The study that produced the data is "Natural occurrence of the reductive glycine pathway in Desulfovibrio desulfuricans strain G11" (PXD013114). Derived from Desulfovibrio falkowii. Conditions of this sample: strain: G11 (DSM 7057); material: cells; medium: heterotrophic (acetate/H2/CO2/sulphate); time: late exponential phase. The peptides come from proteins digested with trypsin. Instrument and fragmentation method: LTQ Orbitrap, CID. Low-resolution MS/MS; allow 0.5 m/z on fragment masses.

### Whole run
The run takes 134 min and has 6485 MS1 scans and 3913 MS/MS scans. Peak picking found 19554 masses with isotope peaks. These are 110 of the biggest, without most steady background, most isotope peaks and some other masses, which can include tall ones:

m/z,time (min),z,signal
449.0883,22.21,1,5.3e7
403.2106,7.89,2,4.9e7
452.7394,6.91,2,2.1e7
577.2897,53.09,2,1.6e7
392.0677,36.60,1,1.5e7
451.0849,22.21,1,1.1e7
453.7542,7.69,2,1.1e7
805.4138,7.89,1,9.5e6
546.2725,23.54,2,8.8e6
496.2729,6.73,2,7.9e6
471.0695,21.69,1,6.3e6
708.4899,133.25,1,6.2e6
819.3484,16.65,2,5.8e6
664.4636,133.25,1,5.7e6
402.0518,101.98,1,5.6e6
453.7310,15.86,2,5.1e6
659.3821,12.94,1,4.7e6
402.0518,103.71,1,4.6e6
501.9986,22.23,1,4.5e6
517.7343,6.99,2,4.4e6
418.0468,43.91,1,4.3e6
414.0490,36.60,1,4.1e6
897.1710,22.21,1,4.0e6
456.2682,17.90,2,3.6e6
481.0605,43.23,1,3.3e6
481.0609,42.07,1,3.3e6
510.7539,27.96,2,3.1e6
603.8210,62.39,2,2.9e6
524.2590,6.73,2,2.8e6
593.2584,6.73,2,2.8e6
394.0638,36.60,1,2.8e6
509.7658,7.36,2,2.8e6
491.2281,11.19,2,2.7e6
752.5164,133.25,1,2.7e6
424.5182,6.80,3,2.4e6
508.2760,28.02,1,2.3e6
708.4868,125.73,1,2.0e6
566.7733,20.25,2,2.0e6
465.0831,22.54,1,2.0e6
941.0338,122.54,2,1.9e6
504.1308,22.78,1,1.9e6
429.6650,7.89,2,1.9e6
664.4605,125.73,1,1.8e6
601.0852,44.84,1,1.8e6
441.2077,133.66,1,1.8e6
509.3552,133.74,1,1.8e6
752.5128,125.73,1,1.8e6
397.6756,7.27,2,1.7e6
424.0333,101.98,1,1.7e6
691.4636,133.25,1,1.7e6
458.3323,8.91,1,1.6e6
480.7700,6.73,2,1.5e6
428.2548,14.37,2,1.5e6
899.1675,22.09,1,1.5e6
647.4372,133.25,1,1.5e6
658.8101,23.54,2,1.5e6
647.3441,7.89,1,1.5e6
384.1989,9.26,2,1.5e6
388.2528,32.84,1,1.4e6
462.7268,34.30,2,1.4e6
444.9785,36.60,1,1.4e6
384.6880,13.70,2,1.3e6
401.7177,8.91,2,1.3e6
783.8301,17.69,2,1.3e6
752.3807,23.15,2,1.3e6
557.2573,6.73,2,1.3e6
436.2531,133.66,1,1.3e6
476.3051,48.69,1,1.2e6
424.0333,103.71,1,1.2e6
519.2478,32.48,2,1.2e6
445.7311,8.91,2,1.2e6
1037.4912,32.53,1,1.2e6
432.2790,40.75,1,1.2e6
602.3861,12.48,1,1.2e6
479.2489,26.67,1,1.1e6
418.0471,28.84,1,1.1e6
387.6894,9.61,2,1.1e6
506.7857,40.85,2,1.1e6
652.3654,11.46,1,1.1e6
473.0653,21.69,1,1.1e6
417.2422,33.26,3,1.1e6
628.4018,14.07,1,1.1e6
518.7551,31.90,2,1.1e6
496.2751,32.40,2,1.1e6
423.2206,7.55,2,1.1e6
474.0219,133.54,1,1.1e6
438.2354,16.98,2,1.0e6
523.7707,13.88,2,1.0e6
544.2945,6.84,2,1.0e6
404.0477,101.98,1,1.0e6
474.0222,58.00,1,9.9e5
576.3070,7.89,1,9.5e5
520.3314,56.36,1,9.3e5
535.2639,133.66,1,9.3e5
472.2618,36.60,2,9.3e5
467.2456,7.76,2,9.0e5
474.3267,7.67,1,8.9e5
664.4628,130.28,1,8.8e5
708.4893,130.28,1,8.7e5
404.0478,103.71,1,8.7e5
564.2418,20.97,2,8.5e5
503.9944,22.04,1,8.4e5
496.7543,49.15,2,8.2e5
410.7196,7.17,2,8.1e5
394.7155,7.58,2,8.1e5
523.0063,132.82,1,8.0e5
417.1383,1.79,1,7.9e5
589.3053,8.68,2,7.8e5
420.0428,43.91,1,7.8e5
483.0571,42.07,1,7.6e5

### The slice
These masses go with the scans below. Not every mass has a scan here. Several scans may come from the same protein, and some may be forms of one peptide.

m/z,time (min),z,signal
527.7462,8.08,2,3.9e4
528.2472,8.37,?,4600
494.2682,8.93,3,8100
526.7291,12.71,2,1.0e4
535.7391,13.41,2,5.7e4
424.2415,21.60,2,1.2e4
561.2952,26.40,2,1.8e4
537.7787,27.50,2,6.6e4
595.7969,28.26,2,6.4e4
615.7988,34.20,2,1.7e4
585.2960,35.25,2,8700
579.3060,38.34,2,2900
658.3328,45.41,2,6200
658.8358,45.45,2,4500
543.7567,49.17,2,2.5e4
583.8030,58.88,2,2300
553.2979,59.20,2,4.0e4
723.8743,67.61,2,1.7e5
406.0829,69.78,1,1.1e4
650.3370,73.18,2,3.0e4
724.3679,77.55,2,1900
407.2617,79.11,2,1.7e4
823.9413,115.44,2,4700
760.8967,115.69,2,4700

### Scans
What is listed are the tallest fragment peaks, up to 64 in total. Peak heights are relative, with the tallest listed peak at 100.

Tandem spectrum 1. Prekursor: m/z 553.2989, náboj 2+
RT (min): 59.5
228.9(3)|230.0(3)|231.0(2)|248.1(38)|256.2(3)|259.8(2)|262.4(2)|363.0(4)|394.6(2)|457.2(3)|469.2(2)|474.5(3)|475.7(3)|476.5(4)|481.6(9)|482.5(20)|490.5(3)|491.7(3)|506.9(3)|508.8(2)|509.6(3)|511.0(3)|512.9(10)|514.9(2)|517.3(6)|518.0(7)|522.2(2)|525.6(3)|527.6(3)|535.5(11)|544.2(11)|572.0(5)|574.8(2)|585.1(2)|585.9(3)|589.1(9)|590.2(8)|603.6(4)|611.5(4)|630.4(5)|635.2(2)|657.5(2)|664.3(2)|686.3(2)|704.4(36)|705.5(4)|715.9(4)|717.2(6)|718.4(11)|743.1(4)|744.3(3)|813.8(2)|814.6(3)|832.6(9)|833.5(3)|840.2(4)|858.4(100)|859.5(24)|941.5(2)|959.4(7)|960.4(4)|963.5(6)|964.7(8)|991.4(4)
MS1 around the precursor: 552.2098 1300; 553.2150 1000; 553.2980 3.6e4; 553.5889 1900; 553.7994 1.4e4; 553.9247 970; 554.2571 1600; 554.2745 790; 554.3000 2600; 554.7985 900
Annotation: 248.1 y2, 589.1 y5, 704.4 y6, 832.6 y7, 963.5 y8, 482.5 y8²⁺, 517.3 b5, 630.4 b6, 858.4 b8, 959.4 b9, 686.3 y6-H2O, 256.2 b3-H2O, 941.5 b9-H2O, 544.2 precursor-H2O²⁺, 705.5 y6+i, 833.5 y7+i, 859.5 b8+i, 960.4 b9+i
Peptide candidates:
* AAMKDLLDTK [0.99]

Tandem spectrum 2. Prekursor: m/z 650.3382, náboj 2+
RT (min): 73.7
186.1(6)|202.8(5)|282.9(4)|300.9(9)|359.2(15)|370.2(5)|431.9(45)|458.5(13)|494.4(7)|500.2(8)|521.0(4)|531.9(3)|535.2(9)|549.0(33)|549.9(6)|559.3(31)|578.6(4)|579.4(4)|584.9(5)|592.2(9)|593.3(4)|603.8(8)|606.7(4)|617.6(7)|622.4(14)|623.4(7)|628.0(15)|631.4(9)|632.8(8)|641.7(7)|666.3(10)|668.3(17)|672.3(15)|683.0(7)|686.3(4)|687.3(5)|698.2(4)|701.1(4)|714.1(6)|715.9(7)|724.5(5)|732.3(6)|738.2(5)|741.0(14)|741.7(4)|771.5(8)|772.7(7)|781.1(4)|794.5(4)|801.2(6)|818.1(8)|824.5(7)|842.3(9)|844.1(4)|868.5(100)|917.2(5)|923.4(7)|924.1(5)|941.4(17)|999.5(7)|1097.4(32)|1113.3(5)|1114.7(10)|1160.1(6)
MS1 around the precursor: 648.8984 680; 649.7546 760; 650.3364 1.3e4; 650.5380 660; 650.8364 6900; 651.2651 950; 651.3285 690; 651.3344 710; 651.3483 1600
Annotation: 359.2 y3, 458.5 y4, 559.3 y5, 672.3 y6, 771.5 y7, 868.5 y8, 999.5 y9, 1114.7 y10, 186.1 b2, 300.9 b3, 431.9 b4, 628.0 b6, 741.0 b7, 842.3 b8, 941.4 b9, 1097.4 b10, 282.9 b3-H2O, 923.4 b9-H2O, 549.0 y10-H2O²⁺ or b10²⁺
Peptide candidates:
* NADMPVLTVRPS [0.99]

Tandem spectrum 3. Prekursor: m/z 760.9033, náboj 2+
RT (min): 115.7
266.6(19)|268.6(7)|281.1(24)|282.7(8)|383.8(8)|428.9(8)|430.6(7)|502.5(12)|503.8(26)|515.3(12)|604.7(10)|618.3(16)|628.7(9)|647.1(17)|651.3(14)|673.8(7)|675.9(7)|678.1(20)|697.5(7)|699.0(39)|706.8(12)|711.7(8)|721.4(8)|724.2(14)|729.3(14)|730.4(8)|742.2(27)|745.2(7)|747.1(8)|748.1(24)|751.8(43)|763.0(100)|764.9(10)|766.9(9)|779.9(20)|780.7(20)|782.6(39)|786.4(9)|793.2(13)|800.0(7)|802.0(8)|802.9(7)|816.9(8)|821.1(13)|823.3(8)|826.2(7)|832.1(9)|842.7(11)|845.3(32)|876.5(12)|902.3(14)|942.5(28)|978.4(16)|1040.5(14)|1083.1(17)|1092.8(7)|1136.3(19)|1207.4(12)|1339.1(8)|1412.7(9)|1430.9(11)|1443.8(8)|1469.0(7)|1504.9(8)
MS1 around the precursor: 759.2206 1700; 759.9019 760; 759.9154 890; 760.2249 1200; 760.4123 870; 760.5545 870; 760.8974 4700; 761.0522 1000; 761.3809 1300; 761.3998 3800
Annotation: 618.3 y6, 845.3 y9, 751.8 precursor-H2O²⁺
Peptide candidates:
* QGETFLGVADVLSGK [0.90]

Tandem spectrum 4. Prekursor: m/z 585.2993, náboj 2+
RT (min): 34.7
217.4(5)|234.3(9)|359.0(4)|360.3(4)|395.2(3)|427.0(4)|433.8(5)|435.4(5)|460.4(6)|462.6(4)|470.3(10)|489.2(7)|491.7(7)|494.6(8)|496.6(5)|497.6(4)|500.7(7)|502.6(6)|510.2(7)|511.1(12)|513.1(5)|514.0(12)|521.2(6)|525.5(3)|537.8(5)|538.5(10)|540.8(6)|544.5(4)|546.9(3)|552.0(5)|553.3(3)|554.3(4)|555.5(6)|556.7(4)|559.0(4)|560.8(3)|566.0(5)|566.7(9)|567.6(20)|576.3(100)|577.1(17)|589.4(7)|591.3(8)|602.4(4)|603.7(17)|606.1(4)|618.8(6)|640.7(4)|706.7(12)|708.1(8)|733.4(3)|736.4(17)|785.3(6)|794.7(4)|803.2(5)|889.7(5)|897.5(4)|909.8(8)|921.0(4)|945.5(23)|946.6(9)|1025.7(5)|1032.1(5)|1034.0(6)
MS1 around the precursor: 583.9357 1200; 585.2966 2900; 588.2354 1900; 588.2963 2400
Annotation: 460.4 y4, 589.4 y5, 945.5 y9, 395.2 b4, 510.2 b5, 576.3 precursor-H2O²⁺, 946.6 y9+i
Peptide candidates:
* HSGLDAETIAR [0.99]

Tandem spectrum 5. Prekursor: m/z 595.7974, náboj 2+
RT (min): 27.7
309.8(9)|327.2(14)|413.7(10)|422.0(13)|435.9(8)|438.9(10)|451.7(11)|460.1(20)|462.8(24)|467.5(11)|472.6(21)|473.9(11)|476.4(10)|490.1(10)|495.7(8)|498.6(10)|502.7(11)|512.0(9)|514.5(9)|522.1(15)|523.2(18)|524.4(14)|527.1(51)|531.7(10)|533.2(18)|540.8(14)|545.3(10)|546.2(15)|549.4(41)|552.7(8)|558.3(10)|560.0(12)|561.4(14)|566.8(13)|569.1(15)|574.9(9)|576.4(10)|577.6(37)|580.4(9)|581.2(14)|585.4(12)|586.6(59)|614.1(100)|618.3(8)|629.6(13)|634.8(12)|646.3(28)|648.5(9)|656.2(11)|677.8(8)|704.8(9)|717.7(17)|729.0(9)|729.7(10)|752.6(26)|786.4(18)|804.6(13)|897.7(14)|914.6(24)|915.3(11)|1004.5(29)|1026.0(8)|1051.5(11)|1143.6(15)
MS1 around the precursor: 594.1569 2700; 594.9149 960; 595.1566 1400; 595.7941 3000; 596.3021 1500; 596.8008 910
Annotation: 646.3 y6, 804.6 y8, 467.5 y9²⁺, 1004.5 y10, 545.3 b6, 786.4 b9, 586.6 precursor-H2O²⁺
Peptide candidates:
* VSAESAALGEEK [0.99]

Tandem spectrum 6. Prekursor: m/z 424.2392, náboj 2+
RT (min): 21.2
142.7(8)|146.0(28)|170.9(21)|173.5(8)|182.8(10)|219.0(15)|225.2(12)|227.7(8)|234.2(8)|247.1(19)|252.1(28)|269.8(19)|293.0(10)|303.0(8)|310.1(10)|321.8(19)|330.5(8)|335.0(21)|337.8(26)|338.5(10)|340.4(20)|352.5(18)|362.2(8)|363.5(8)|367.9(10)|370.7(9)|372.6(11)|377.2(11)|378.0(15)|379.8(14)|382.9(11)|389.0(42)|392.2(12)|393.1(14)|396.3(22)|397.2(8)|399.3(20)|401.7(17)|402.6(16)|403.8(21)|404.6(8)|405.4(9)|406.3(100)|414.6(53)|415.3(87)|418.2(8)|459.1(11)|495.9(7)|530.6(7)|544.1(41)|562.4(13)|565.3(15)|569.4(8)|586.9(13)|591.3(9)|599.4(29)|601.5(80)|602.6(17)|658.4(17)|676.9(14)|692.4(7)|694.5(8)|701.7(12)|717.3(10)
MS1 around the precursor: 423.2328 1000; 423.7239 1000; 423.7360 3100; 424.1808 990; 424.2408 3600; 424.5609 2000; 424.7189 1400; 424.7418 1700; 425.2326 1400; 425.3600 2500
Annotation: 530.6 y6, 601.5 y7, 247.1 b2, 415.3 precursor-H2O²⁺
Peptide candidates:
* FVAAGGVAR [0.45]

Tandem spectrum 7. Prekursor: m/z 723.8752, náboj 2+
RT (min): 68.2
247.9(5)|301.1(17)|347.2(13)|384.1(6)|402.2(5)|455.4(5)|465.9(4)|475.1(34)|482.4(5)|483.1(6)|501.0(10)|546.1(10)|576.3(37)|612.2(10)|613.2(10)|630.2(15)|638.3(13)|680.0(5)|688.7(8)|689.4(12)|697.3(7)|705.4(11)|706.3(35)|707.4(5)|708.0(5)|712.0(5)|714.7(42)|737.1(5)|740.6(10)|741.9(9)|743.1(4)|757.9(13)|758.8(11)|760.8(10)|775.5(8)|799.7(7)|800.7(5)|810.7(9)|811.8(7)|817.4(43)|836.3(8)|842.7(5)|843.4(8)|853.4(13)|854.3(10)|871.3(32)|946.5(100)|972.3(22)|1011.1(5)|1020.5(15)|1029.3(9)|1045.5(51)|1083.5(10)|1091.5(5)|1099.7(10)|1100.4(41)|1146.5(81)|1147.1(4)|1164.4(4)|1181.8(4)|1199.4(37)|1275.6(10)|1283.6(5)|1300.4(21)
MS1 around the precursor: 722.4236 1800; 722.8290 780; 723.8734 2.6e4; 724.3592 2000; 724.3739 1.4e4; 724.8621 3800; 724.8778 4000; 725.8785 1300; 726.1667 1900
Annotation: 247.9 y2, 347.2 y3, 475.1 y5, 576.3 y6, 689.4 y7, 817.4 y8, 946.5 y9, 1045.5 y10, 1146.5 y11, 1275.6 y12, 638.3 y12²⁺, 301.1 b3, 402.2 b4, 501.0 b5, 630.2 b6, 871.3 b8, 972.3 b9, 1029.3 b10, 1100.4 b11, 1199.4 b12, 1300.4 b13, 384.1 b4-H2O, 483.1 b5-H2O, 612.2 b6-H2O, 613.2 b6-NH3, 853.4 b8-H2O, 1083.5 b11-NH3, 1283.6 b13-NH3, 714.7 precursor-H2O²⁺
Peptide candidates:
* NGETVEQITGAVTK [0.99]

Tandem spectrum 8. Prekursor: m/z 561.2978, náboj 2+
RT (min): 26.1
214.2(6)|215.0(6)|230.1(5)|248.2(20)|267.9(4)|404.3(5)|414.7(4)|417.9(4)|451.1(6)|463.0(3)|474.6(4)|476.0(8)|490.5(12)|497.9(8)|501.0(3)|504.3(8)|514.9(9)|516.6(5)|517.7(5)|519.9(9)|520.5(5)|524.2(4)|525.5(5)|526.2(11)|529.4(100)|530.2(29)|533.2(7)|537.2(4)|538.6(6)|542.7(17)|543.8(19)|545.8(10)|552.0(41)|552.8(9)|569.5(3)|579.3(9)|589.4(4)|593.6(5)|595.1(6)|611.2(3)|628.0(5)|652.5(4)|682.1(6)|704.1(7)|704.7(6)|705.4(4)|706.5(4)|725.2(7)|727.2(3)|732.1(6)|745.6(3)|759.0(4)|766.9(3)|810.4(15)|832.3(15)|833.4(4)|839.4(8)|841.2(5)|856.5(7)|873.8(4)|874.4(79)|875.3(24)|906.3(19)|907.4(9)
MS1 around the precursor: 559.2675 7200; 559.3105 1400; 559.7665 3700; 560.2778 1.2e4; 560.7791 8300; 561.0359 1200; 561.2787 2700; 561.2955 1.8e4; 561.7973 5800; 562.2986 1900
Relative to scan 1, the neutral mass is about 16.00 Da heavier. The peaks in common include scan 1's y2, y6 and y7. Shifted by that mass, divided by the ion's charge: scan 1's b5 to 533.2, b8 to 874.4, y8²⁺ to 490.5.
Annotation: 248.2 y2, 476.0 y4, 704.1 y6, 832.3 y7, 490.5 y8²⁺, 533.2 b5, 874.4 b8, 552.0 precursor-H2O²⁺, 833.4 y7+i, 875.3 b8+i
Peptide candidates:
* AAM[Oxidation]KDLLDTK [0.99]

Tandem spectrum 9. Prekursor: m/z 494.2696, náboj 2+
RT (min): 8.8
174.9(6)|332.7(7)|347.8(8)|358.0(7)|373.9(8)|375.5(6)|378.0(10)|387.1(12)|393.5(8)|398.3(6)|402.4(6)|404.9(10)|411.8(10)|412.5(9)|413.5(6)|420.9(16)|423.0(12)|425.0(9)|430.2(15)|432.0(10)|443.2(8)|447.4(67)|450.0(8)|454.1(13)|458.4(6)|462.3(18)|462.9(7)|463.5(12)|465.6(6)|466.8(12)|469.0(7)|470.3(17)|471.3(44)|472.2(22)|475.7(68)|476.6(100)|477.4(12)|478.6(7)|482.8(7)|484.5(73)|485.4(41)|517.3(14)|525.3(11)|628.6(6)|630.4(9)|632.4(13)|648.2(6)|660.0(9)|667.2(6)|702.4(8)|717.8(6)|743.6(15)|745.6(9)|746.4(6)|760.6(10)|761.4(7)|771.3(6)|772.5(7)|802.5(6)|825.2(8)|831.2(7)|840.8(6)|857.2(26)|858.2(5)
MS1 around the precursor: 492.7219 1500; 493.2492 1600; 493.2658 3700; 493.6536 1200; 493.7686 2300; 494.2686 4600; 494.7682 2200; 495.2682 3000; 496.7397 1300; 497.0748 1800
Annotation: 517.3 y5, 632.4 y6, 760.6 y7, 471.3 b4, 525.3 b5-NH3
Peptide candidates:
* ARQDAGLTR [0.75]

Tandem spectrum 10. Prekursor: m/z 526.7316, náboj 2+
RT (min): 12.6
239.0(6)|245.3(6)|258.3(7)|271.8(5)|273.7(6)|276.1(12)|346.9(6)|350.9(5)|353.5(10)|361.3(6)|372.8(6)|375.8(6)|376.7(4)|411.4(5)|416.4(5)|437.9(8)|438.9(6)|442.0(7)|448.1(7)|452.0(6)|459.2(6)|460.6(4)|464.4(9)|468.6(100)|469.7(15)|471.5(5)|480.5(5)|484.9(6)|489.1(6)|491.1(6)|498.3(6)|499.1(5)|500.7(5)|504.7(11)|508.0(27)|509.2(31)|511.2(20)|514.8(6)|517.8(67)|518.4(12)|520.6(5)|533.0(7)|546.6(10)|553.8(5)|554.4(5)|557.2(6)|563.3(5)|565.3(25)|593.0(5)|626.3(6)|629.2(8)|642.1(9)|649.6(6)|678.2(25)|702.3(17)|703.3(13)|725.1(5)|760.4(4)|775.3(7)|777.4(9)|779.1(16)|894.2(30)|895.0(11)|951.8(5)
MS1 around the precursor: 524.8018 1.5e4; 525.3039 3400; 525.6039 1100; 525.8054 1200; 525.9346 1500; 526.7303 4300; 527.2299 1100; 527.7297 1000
Annotation: 276.1 y2, 565.3 y4, 678.2 y5, 779.1 y6, 894.2 y7, 777.4 b7, 517.8 precursor-H2O²⁺, 895.0 y7+i
Peptide candidates:
* TGDTLC[Propionamide]DEK [0.99]

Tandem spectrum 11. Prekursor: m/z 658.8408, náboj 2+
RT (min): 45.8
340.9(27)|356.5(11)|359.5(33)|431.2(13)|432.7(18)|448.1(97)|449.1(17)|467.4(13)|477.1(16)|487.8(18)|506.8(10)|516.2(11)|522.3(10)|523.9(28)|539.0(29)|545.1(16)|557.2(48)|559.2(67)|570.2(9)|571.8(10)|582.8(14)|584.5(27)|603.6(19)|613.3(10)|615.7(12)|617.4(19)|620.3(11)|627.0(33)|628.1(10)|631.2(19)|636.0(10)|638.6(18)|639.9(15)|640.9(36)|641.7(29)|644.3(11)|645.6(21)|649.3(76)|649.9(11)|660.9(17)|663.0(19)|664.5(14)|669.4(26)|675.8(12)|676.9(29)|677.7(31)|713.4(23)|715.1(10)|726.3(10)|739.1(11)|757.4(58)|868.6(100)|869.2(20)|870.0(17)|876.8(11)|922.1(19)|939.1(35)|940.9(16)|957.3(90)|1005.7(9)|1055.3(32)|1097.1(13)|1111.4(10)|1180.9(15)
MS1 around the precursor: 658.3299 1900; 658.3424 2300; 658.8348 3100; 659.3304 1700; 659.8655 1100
Annotation: 617.4 y5, 1055.3 b11, 713.4 y6-H2O, 649.9 precursor-H2O²⁺
Peptide candidates:
* AATAAEANEIISR [0.60]

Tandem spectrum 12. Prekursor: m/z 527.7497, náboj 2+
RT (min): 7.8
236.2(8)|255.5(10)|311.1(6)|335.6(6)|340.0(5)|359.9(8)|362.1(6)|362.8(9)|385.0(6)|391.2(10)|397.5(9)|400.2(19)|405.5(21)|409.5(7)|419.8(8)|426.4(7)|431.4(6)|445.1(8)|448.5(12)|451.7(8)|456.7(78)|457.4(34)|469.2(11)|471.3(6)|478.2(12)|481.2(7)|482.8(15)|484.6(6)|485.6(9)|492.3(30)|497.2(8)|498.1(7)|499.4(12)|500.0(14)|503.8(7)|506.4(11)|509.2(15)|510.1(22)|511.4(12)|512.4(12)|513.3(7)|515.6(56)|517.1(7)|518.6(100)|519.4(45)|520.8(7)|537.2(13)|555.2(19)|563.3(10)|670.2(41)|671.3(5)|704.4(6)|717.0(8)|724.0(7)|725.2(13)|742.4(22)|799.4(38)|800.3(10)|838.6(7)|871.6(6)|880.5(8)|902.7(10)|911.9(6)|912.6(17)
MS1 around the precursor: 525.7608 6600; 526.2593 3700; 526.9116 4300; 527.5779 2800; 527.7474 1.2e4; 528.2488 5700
Annotation: 426.4 y3, 555.2 y4, 670.2 y5, 799.4 y6, 400.2 y6²⁺, 912.6 y7, 456.7 y7²⁺, 492.3 y8²⁺, 880.5 b8, 537.2 y4-H2O, 725.2 b7-H2O, 518.6 precursor-H2O²⁺, 671.3 y5+i, 800.3 y6+i
Peptide candidates:
* AALEDENHR [0.99]

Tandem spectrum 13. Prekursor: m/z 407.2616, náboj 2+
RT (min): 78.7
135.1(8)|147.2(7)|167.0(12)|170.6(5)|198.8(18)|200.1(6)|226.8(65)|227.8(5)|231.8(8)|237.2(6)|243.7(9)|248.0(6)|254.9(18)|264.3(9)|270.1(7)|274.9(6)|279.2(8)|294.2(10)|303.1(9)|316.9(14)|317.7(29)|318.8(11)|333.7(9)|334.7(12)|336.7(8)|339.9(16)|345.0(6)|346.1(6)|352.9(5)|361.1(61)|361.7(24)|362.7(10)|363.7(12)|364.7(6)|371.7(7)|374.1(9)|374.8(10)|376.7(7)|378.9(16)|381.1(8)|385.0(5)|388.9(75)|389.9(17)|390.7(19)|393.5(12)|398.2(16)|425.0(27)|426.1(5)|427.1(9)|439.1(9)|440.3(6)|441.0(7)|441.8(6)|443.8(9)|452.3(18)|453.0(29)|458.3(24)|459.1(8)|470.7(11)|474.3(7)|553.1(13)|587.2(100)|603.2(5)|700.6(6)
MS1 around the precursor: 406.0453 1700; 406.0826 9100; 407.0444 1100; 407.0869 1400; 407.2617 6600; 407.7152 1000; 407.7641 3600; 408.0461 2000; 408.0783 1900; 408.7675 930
Annotation: 361.1 y3, 587.2 y5, 294.2 y5²⁺, 226.8 b2, 339.9 b3, 453.0 b4, 198.8 a2, 398.2 precursor-H2O²⁺
Peptide candidates:
* LLLLGER [0.35]

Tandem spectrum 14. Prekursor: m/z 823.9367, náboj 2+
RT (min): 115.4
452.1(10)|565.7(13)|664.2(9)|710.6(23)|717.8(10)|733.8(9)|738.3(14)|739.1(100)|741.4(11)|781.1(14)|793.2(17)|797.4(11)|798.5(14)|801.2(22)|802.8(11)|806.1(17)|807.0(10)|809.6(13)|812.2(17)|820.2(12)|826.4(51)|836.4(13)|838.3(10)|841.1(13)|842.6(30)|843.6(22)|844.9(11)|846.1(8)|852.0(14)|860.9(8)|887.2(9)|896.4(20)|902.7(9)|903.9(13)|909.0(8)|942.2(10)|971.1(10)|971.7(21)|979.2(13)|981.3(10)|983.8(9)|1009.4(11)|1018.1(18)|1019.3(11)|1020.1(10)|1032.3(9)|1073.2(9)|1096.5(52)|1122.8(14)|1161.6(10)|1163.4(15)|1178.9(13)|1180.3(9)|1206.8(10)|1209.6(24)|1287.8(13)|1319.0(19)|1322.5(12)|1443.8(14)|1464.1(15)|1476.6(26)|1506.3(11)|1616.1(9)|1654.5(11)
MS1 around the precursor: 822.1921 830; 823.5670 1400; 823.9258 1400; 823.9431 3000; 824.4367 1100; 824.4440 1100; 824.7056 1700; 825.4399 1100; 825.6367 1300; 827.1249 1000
Annotation: 981.3 y9, 1096.5 y10, 1322.5 y12, 710.6 y13²⁺, 1476.6 y14, 1443.8 b14, 739.1 y14²⁺ or y7, 1209.6 y11 or b12
Peptide candidates:
* AVGPIIDELATEYAGK [0.99]

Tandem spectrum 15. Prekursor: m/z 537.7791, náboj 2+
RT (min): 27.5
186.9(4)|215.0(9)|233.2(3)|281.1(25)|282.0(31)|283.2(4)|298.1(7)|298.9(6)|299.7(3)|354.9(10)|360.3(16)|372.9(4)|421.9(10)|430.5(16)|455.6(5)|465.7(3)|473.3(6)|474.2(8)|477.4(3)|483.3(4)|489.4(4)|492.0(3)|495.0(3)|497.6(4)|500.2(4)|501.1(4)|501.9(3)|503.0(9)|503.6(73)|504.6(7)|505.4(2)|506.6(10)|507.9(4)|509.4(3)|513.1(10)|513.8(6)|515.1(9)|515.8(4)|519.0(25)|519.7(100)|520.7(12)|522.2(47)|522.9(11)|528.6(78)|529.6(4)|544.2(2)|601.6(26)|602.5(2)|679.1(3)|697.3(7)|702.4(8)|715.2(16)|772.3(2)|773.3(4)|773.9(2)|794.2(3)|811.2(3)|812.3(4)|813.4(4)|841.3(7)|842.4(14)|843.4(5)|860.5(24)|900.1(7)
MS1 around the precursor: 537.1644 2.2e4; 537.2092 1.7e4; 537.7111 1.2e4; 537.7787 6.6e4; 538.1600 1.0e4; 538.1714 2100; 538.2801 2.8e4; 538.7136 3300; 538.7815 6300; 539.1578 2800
Annotation: 360.3 y3, 473.3 y4, 544.2 y5, 601.6 y6, 702.4 y7, 860.5 y9, 215.0 b2, 474.2 b5, 715.2 b8, 772.3 b9, 842.4 y9-H2O, 421.9 y9-H2O²⁺, 513.1 b6-H2O, 697.3 b8-H2O, 528.6 precursor-H2O²⁺, 602.5 y6+i
Peptide candidates:
* DVSATGALGQR [0.99]

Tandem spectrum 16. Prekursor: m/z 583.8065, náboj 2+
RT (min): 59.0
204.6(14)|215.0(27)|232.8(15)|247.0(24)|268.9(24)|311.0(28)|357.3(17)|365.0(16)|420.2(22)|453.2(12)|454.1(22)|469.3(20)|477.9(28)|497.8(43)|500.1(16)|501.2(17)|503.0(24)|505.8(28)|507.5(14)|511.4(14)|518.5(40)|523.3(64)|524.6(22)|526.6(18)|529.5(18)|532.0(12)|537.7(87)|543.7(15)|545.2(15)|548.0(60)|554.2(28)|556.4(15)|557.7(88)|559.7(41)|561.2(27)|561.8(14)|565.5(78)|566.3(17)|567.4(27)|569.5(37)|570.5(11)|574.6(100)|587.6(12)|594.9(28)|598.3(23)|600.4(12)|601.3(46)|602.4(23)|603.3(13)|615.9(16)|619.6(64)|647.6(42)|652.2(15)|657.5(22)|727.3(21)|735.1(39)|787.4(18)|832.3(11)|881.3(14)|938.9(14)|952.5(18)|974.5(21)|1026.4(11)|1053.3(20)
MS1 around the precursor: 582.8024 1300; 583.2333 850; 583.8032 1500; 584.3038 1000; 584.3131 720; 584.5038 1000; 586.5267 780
Annotation: 881.3 y7, 952.5 y8, 1053.3 y9, 215.0 b2, 501.2 y4-NH3, 974.5 b9-H2O, 518.5 y4 or y9-H2O²⁺, 574.6 precursor-H2O²⁺
Peptide candidates:
* LTAYEAELTR [0.90]

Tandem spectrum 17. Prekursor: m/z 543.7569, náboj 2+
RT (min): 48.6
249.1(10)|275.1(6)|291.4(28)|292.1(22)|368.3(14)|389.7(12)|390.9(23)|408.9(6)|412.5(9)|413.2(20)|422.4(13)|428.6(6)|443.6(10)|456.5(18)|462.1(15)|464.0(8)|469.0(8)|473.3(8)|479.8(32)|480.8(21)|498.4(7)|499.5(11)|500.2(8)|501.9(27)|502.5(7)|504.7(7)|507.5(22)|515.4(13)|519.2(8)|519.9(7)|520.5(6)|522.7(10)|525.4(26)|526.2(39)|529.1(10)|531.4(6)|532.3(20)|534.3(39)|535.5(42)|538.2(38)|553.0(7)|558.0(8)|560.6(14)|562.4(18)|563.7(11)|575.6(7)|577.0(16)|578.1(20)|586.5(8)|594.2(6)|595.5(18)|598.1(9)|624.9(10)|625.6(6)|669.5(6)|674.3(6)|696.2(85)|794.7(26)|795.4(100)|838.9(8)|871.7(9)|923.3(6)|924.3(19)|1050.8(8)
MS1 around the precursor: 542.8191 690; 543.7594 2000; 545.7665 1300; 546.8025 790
Annotation: 696.2 y6, 795.4 y7, 292.1 b2, 462.1 b4, 577.0 b5, 275.1 b2-NH3, 674.3 b6-H2O, 534.3 precursor-H2O²⁺
Peptide candidates:
* YQVADDFTK [0.90]

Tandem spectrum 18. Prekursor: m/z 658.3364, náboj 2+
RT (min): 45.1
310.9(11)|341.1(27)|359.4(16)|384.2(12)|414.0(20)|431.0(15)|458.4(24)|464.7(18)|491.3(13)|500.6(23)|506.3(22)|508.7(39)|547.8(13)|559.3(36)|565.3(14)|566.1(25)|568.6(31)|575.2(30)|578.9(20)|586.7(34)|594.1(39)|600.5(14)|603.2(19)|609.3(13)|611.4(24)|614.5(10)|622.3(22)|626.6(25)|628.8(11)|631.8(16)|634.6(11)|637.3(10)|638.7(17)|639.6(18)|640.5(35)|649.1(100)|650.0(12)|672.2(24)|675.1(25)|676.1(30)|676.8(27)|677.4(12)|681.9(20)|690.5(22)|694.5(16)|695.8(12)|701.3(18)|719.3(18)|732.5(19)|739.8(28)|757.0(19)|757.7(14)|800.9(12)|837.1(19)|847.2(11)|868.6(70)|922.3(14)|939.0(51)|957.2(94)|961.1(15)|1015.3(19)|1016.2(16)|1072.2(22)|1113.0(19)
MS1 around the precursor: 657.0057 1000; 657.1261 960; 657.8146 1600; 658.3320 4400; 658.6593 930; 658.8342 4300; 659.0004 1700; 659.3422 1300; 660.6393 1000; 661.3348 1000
Compared with scan 2, this peptide measures about 16.00 Da heavier. Recurring here: scan 2's y3, y4, y5, y6 and y8.
Annotation: 359.4 y3, 458.4 y4, 559.3 y5, 672.2 y6, 868.6 y8, 508.7 y9²⁺, 566.1 y10²⁺, 431.0 b4-NH3, 649.1 precursor-H2O²⁺
Peptide candidates:
* NADM[Oxidation]PVLTVRPS [0.98]

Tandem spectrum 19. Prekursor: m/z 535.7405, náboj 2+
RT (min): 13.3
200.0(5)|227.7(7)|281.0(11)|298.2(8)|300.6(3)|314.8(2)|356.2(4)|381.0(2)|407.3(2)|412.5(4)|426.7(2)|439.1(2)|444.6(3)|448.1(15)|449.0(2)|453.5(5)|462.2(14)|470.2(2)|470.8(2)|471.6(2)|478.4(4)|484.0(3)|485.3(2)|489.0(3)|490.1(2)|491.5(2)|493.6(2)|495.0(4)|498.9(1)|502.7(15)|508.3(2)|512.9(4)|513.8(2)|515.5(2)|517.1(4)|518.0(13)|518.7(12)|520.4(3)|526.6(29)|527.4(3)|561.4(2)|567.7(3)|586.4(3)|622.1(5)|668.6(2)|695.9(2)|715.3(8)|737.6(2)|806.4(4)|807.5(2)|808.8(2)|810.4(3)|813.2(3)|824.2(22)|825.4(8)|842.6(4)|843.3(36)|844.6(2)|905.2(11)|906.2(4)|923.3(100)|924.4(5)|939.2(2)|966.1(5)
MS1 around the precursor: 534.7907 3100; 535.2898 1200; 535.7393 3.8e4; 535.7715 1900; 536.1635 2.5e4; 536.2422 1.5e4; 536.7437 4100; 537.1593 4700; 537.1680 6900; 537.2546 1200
Annotation: 715.3 y6, 843.3 y7, 356.2 b3, 485.3 b4, 622.1 b5, 824.2 b7, 923.3 b8, 462.2 b8²⁺, 905.2 b8-H2O, 200.0 a2, 526.6 precursor-H2O²⁺, 924.4 b8+i
Peptide candidates:
* NIQEHDSVE [0.99]

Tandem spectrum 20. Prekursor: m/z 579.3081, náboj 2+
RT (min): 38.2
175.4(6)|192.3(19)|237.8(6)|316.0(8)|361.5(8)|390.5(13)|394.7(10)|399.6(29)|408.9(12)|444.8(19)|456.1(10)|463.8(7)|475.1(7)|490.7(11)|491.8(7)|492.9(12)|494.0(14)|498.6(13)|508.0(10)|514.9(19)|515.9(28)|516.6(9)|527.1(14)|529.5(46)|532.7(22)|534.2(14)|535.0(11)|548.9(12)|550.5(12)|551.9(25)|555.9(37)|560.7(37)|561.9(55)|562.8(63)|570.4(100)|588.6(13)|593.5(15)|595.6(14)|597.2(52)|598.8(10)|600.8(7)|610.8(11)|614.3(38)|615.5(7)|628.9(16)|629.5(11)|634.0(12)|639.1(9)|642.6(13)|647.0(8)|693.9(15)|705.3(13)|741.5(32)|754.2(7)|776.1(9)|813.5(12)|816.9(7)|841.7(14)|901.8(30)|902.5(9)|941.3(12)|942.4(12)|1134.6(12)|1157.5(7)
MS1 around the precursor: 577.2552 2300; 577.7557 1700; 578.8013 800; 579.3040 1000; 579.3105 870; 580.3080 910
Annotation: no assignments
Peptide candidates: no peptide assigned

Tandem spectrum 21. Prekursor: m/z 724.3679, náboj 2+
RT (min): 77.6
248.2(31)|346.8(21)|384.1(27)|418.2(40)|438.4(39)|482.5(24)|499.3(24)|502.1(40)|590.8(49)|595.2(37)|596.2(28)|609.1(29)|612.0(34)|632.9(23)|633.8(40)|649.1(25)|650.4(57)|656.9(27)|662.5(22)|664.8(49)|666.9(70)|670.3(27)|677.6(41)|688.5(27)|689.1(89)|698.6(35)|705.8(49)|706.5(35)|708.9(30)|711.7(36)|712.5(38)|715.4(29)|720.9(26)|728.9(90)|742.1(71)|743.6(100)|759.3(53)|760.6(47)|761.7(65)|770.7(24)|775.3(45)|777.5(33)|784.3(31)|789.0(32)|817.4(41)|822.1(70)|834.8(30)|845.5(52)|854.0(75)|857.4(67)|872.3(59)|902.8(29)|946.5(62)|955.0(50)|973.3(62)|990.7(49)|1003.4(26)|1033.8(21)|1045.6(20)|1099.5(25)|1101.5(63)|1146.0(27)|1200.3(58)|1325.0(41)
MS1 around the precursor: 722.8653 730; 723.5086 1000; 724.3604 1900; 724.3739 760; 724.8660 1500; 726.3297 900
Relative to scan 7, the neutral mass is about 0.99 Da heavier. Recurring here: scan 7's y2, y7, y8, y9 and y10.
Annotation: 248.2 y2, 418.2 y4, 689.1 y7, 817.4 y8, 946.5 y9, 1045.6 y10, 666.9 y13²⁺, 502.1 b5, 759.3 b7, 872.3 b8, 973.3 b9, 1101.5 b11, 715.4 precursor-H2O²⁺
Peptide candidates:
* N[Deamidated]GETVEQITGAVTK [0.98]

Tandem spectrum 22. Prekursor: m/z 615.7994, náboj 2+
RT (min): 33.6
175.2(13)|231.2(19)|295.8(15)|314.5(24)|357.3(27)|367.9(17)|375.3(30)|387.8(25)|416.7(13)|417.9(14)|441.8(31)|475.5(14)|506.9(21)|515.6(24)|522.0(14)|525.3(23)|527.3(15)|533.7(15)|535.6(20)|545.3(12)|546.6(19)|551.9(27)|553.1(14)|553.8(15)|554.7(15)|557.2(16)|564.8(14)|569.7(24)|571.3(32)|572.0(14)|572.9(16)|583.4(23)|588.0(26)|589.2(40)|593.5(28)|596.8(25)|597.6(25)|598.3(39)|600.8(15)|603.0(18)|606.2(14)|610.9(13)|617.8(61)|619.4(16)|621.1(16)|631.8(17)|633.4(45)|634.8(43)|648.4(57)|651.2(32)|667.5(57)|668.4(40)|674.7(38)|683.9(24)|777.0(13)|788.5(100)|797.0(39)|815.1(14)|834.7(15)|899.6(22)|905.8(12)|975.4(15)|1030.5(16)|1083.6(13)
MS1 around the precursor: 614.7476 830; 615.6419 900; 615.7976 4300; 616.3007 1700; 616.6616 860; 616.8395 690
Annotation: 175.2 y1, 416.7 y3, 545.3 y4, 674.7 y5, 788.5 y6, 314.5 b3
Peptide candidates:
* EALENEEQLR [0.90]

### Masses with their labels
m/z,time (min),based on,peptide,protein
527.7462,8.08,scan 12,AALEDENHR,Cell division protein ZapB (A0ABQ0E5W1)
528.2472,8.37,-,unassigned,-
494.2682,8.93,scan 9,ARQDAGLTR (uncertain),"atpF, if the peptide is right"
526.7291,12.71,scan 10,TGDTLC[Propionamide]DEK,Elongation factor G (A0ABQ0E5G6)
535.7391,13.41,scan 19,NIQEHDSVE,Cell division protein ZapB (A0ABQ0E5W1)
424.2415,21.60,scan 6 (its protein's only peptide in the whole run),FVAAGGVAR (only a guess),"ileS, if the peptide is right (rests on one peptide)"
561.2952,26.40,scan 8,AAM[Oxidation]KDLLDTK,trxA
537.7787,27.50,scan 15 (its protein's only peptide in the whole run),DVSATGALGQR,Ferrous iron transporter FeoA-like domain-containing protein (A0ABQ0E9J6) (rests on one peptide)
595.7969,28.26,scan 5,VSAESAALGEEK,Cell division protein ZapB (A0ABQ0E5W1)
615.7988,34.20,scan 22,EALENEEQLR,Cell division protein ZapB (A0ABQ0E5W1)
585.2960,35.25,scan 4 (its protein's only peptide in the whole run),HSGLDAETIAR,hslV (rests on one peptide)
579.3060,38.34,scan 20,unassigned,-
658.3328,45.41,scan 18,NADM[Oxidation]PVLTVRPS,Universal stress protein (A0ABQ0E902)
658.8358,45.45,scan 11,AATAAEANEIISR (uncertain),"LUD domain-containing protein (A0ABQ0E4P9), if the peptide is right"
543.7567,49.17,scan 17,YQVADDFTK,LUD domain-containing protein (A0ABQ0E4P9)
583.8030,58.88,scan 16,LTAYEAELTR,atpF
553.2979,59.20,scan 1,AAMKDLLDTK,trxA
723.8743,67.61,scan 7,NGETVEQITGAVTK,trxA
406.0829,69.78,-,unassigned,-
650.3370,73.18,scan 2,NADMPVLTVRPS,Universal stress protein (A0ABQ0E902)
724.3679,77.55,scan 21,N[Deamidated]GETVEQITGAVTK,trxA
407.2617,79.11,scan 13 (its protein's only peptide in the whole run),LLLLGER (only a guess),"grdA, if the peptide is right (rests on one peptide)"
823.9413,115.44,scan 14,AVGPIIDELATEYAGK,trxA
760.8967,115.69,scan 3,QGETFLGVADVLSGK,Elongation factor G (A0ABQ0E5G6)

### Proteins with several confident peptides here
- Scans 1, 7, 8, 14 and 21: 3 peptides of Thioredoxin (trxA, A0ABQ0E867). These scans cover residues 35-50 and 81-104 of its 107 residues.
- Scans 3 and 10: 2 peptides of Elongation factor G (Defa_04140, A0ABQ0E5G6). These scans cover residues 165-179 and 375-383 of its 687 residues.
- Scans 5, 12, 19 and 22: 4 peptides of Cell division protein ZapB (Defa_06190, A0ABQ0E5W1). These scans cover residues 28-48, 51-60 and 73-81 of its 81 residues.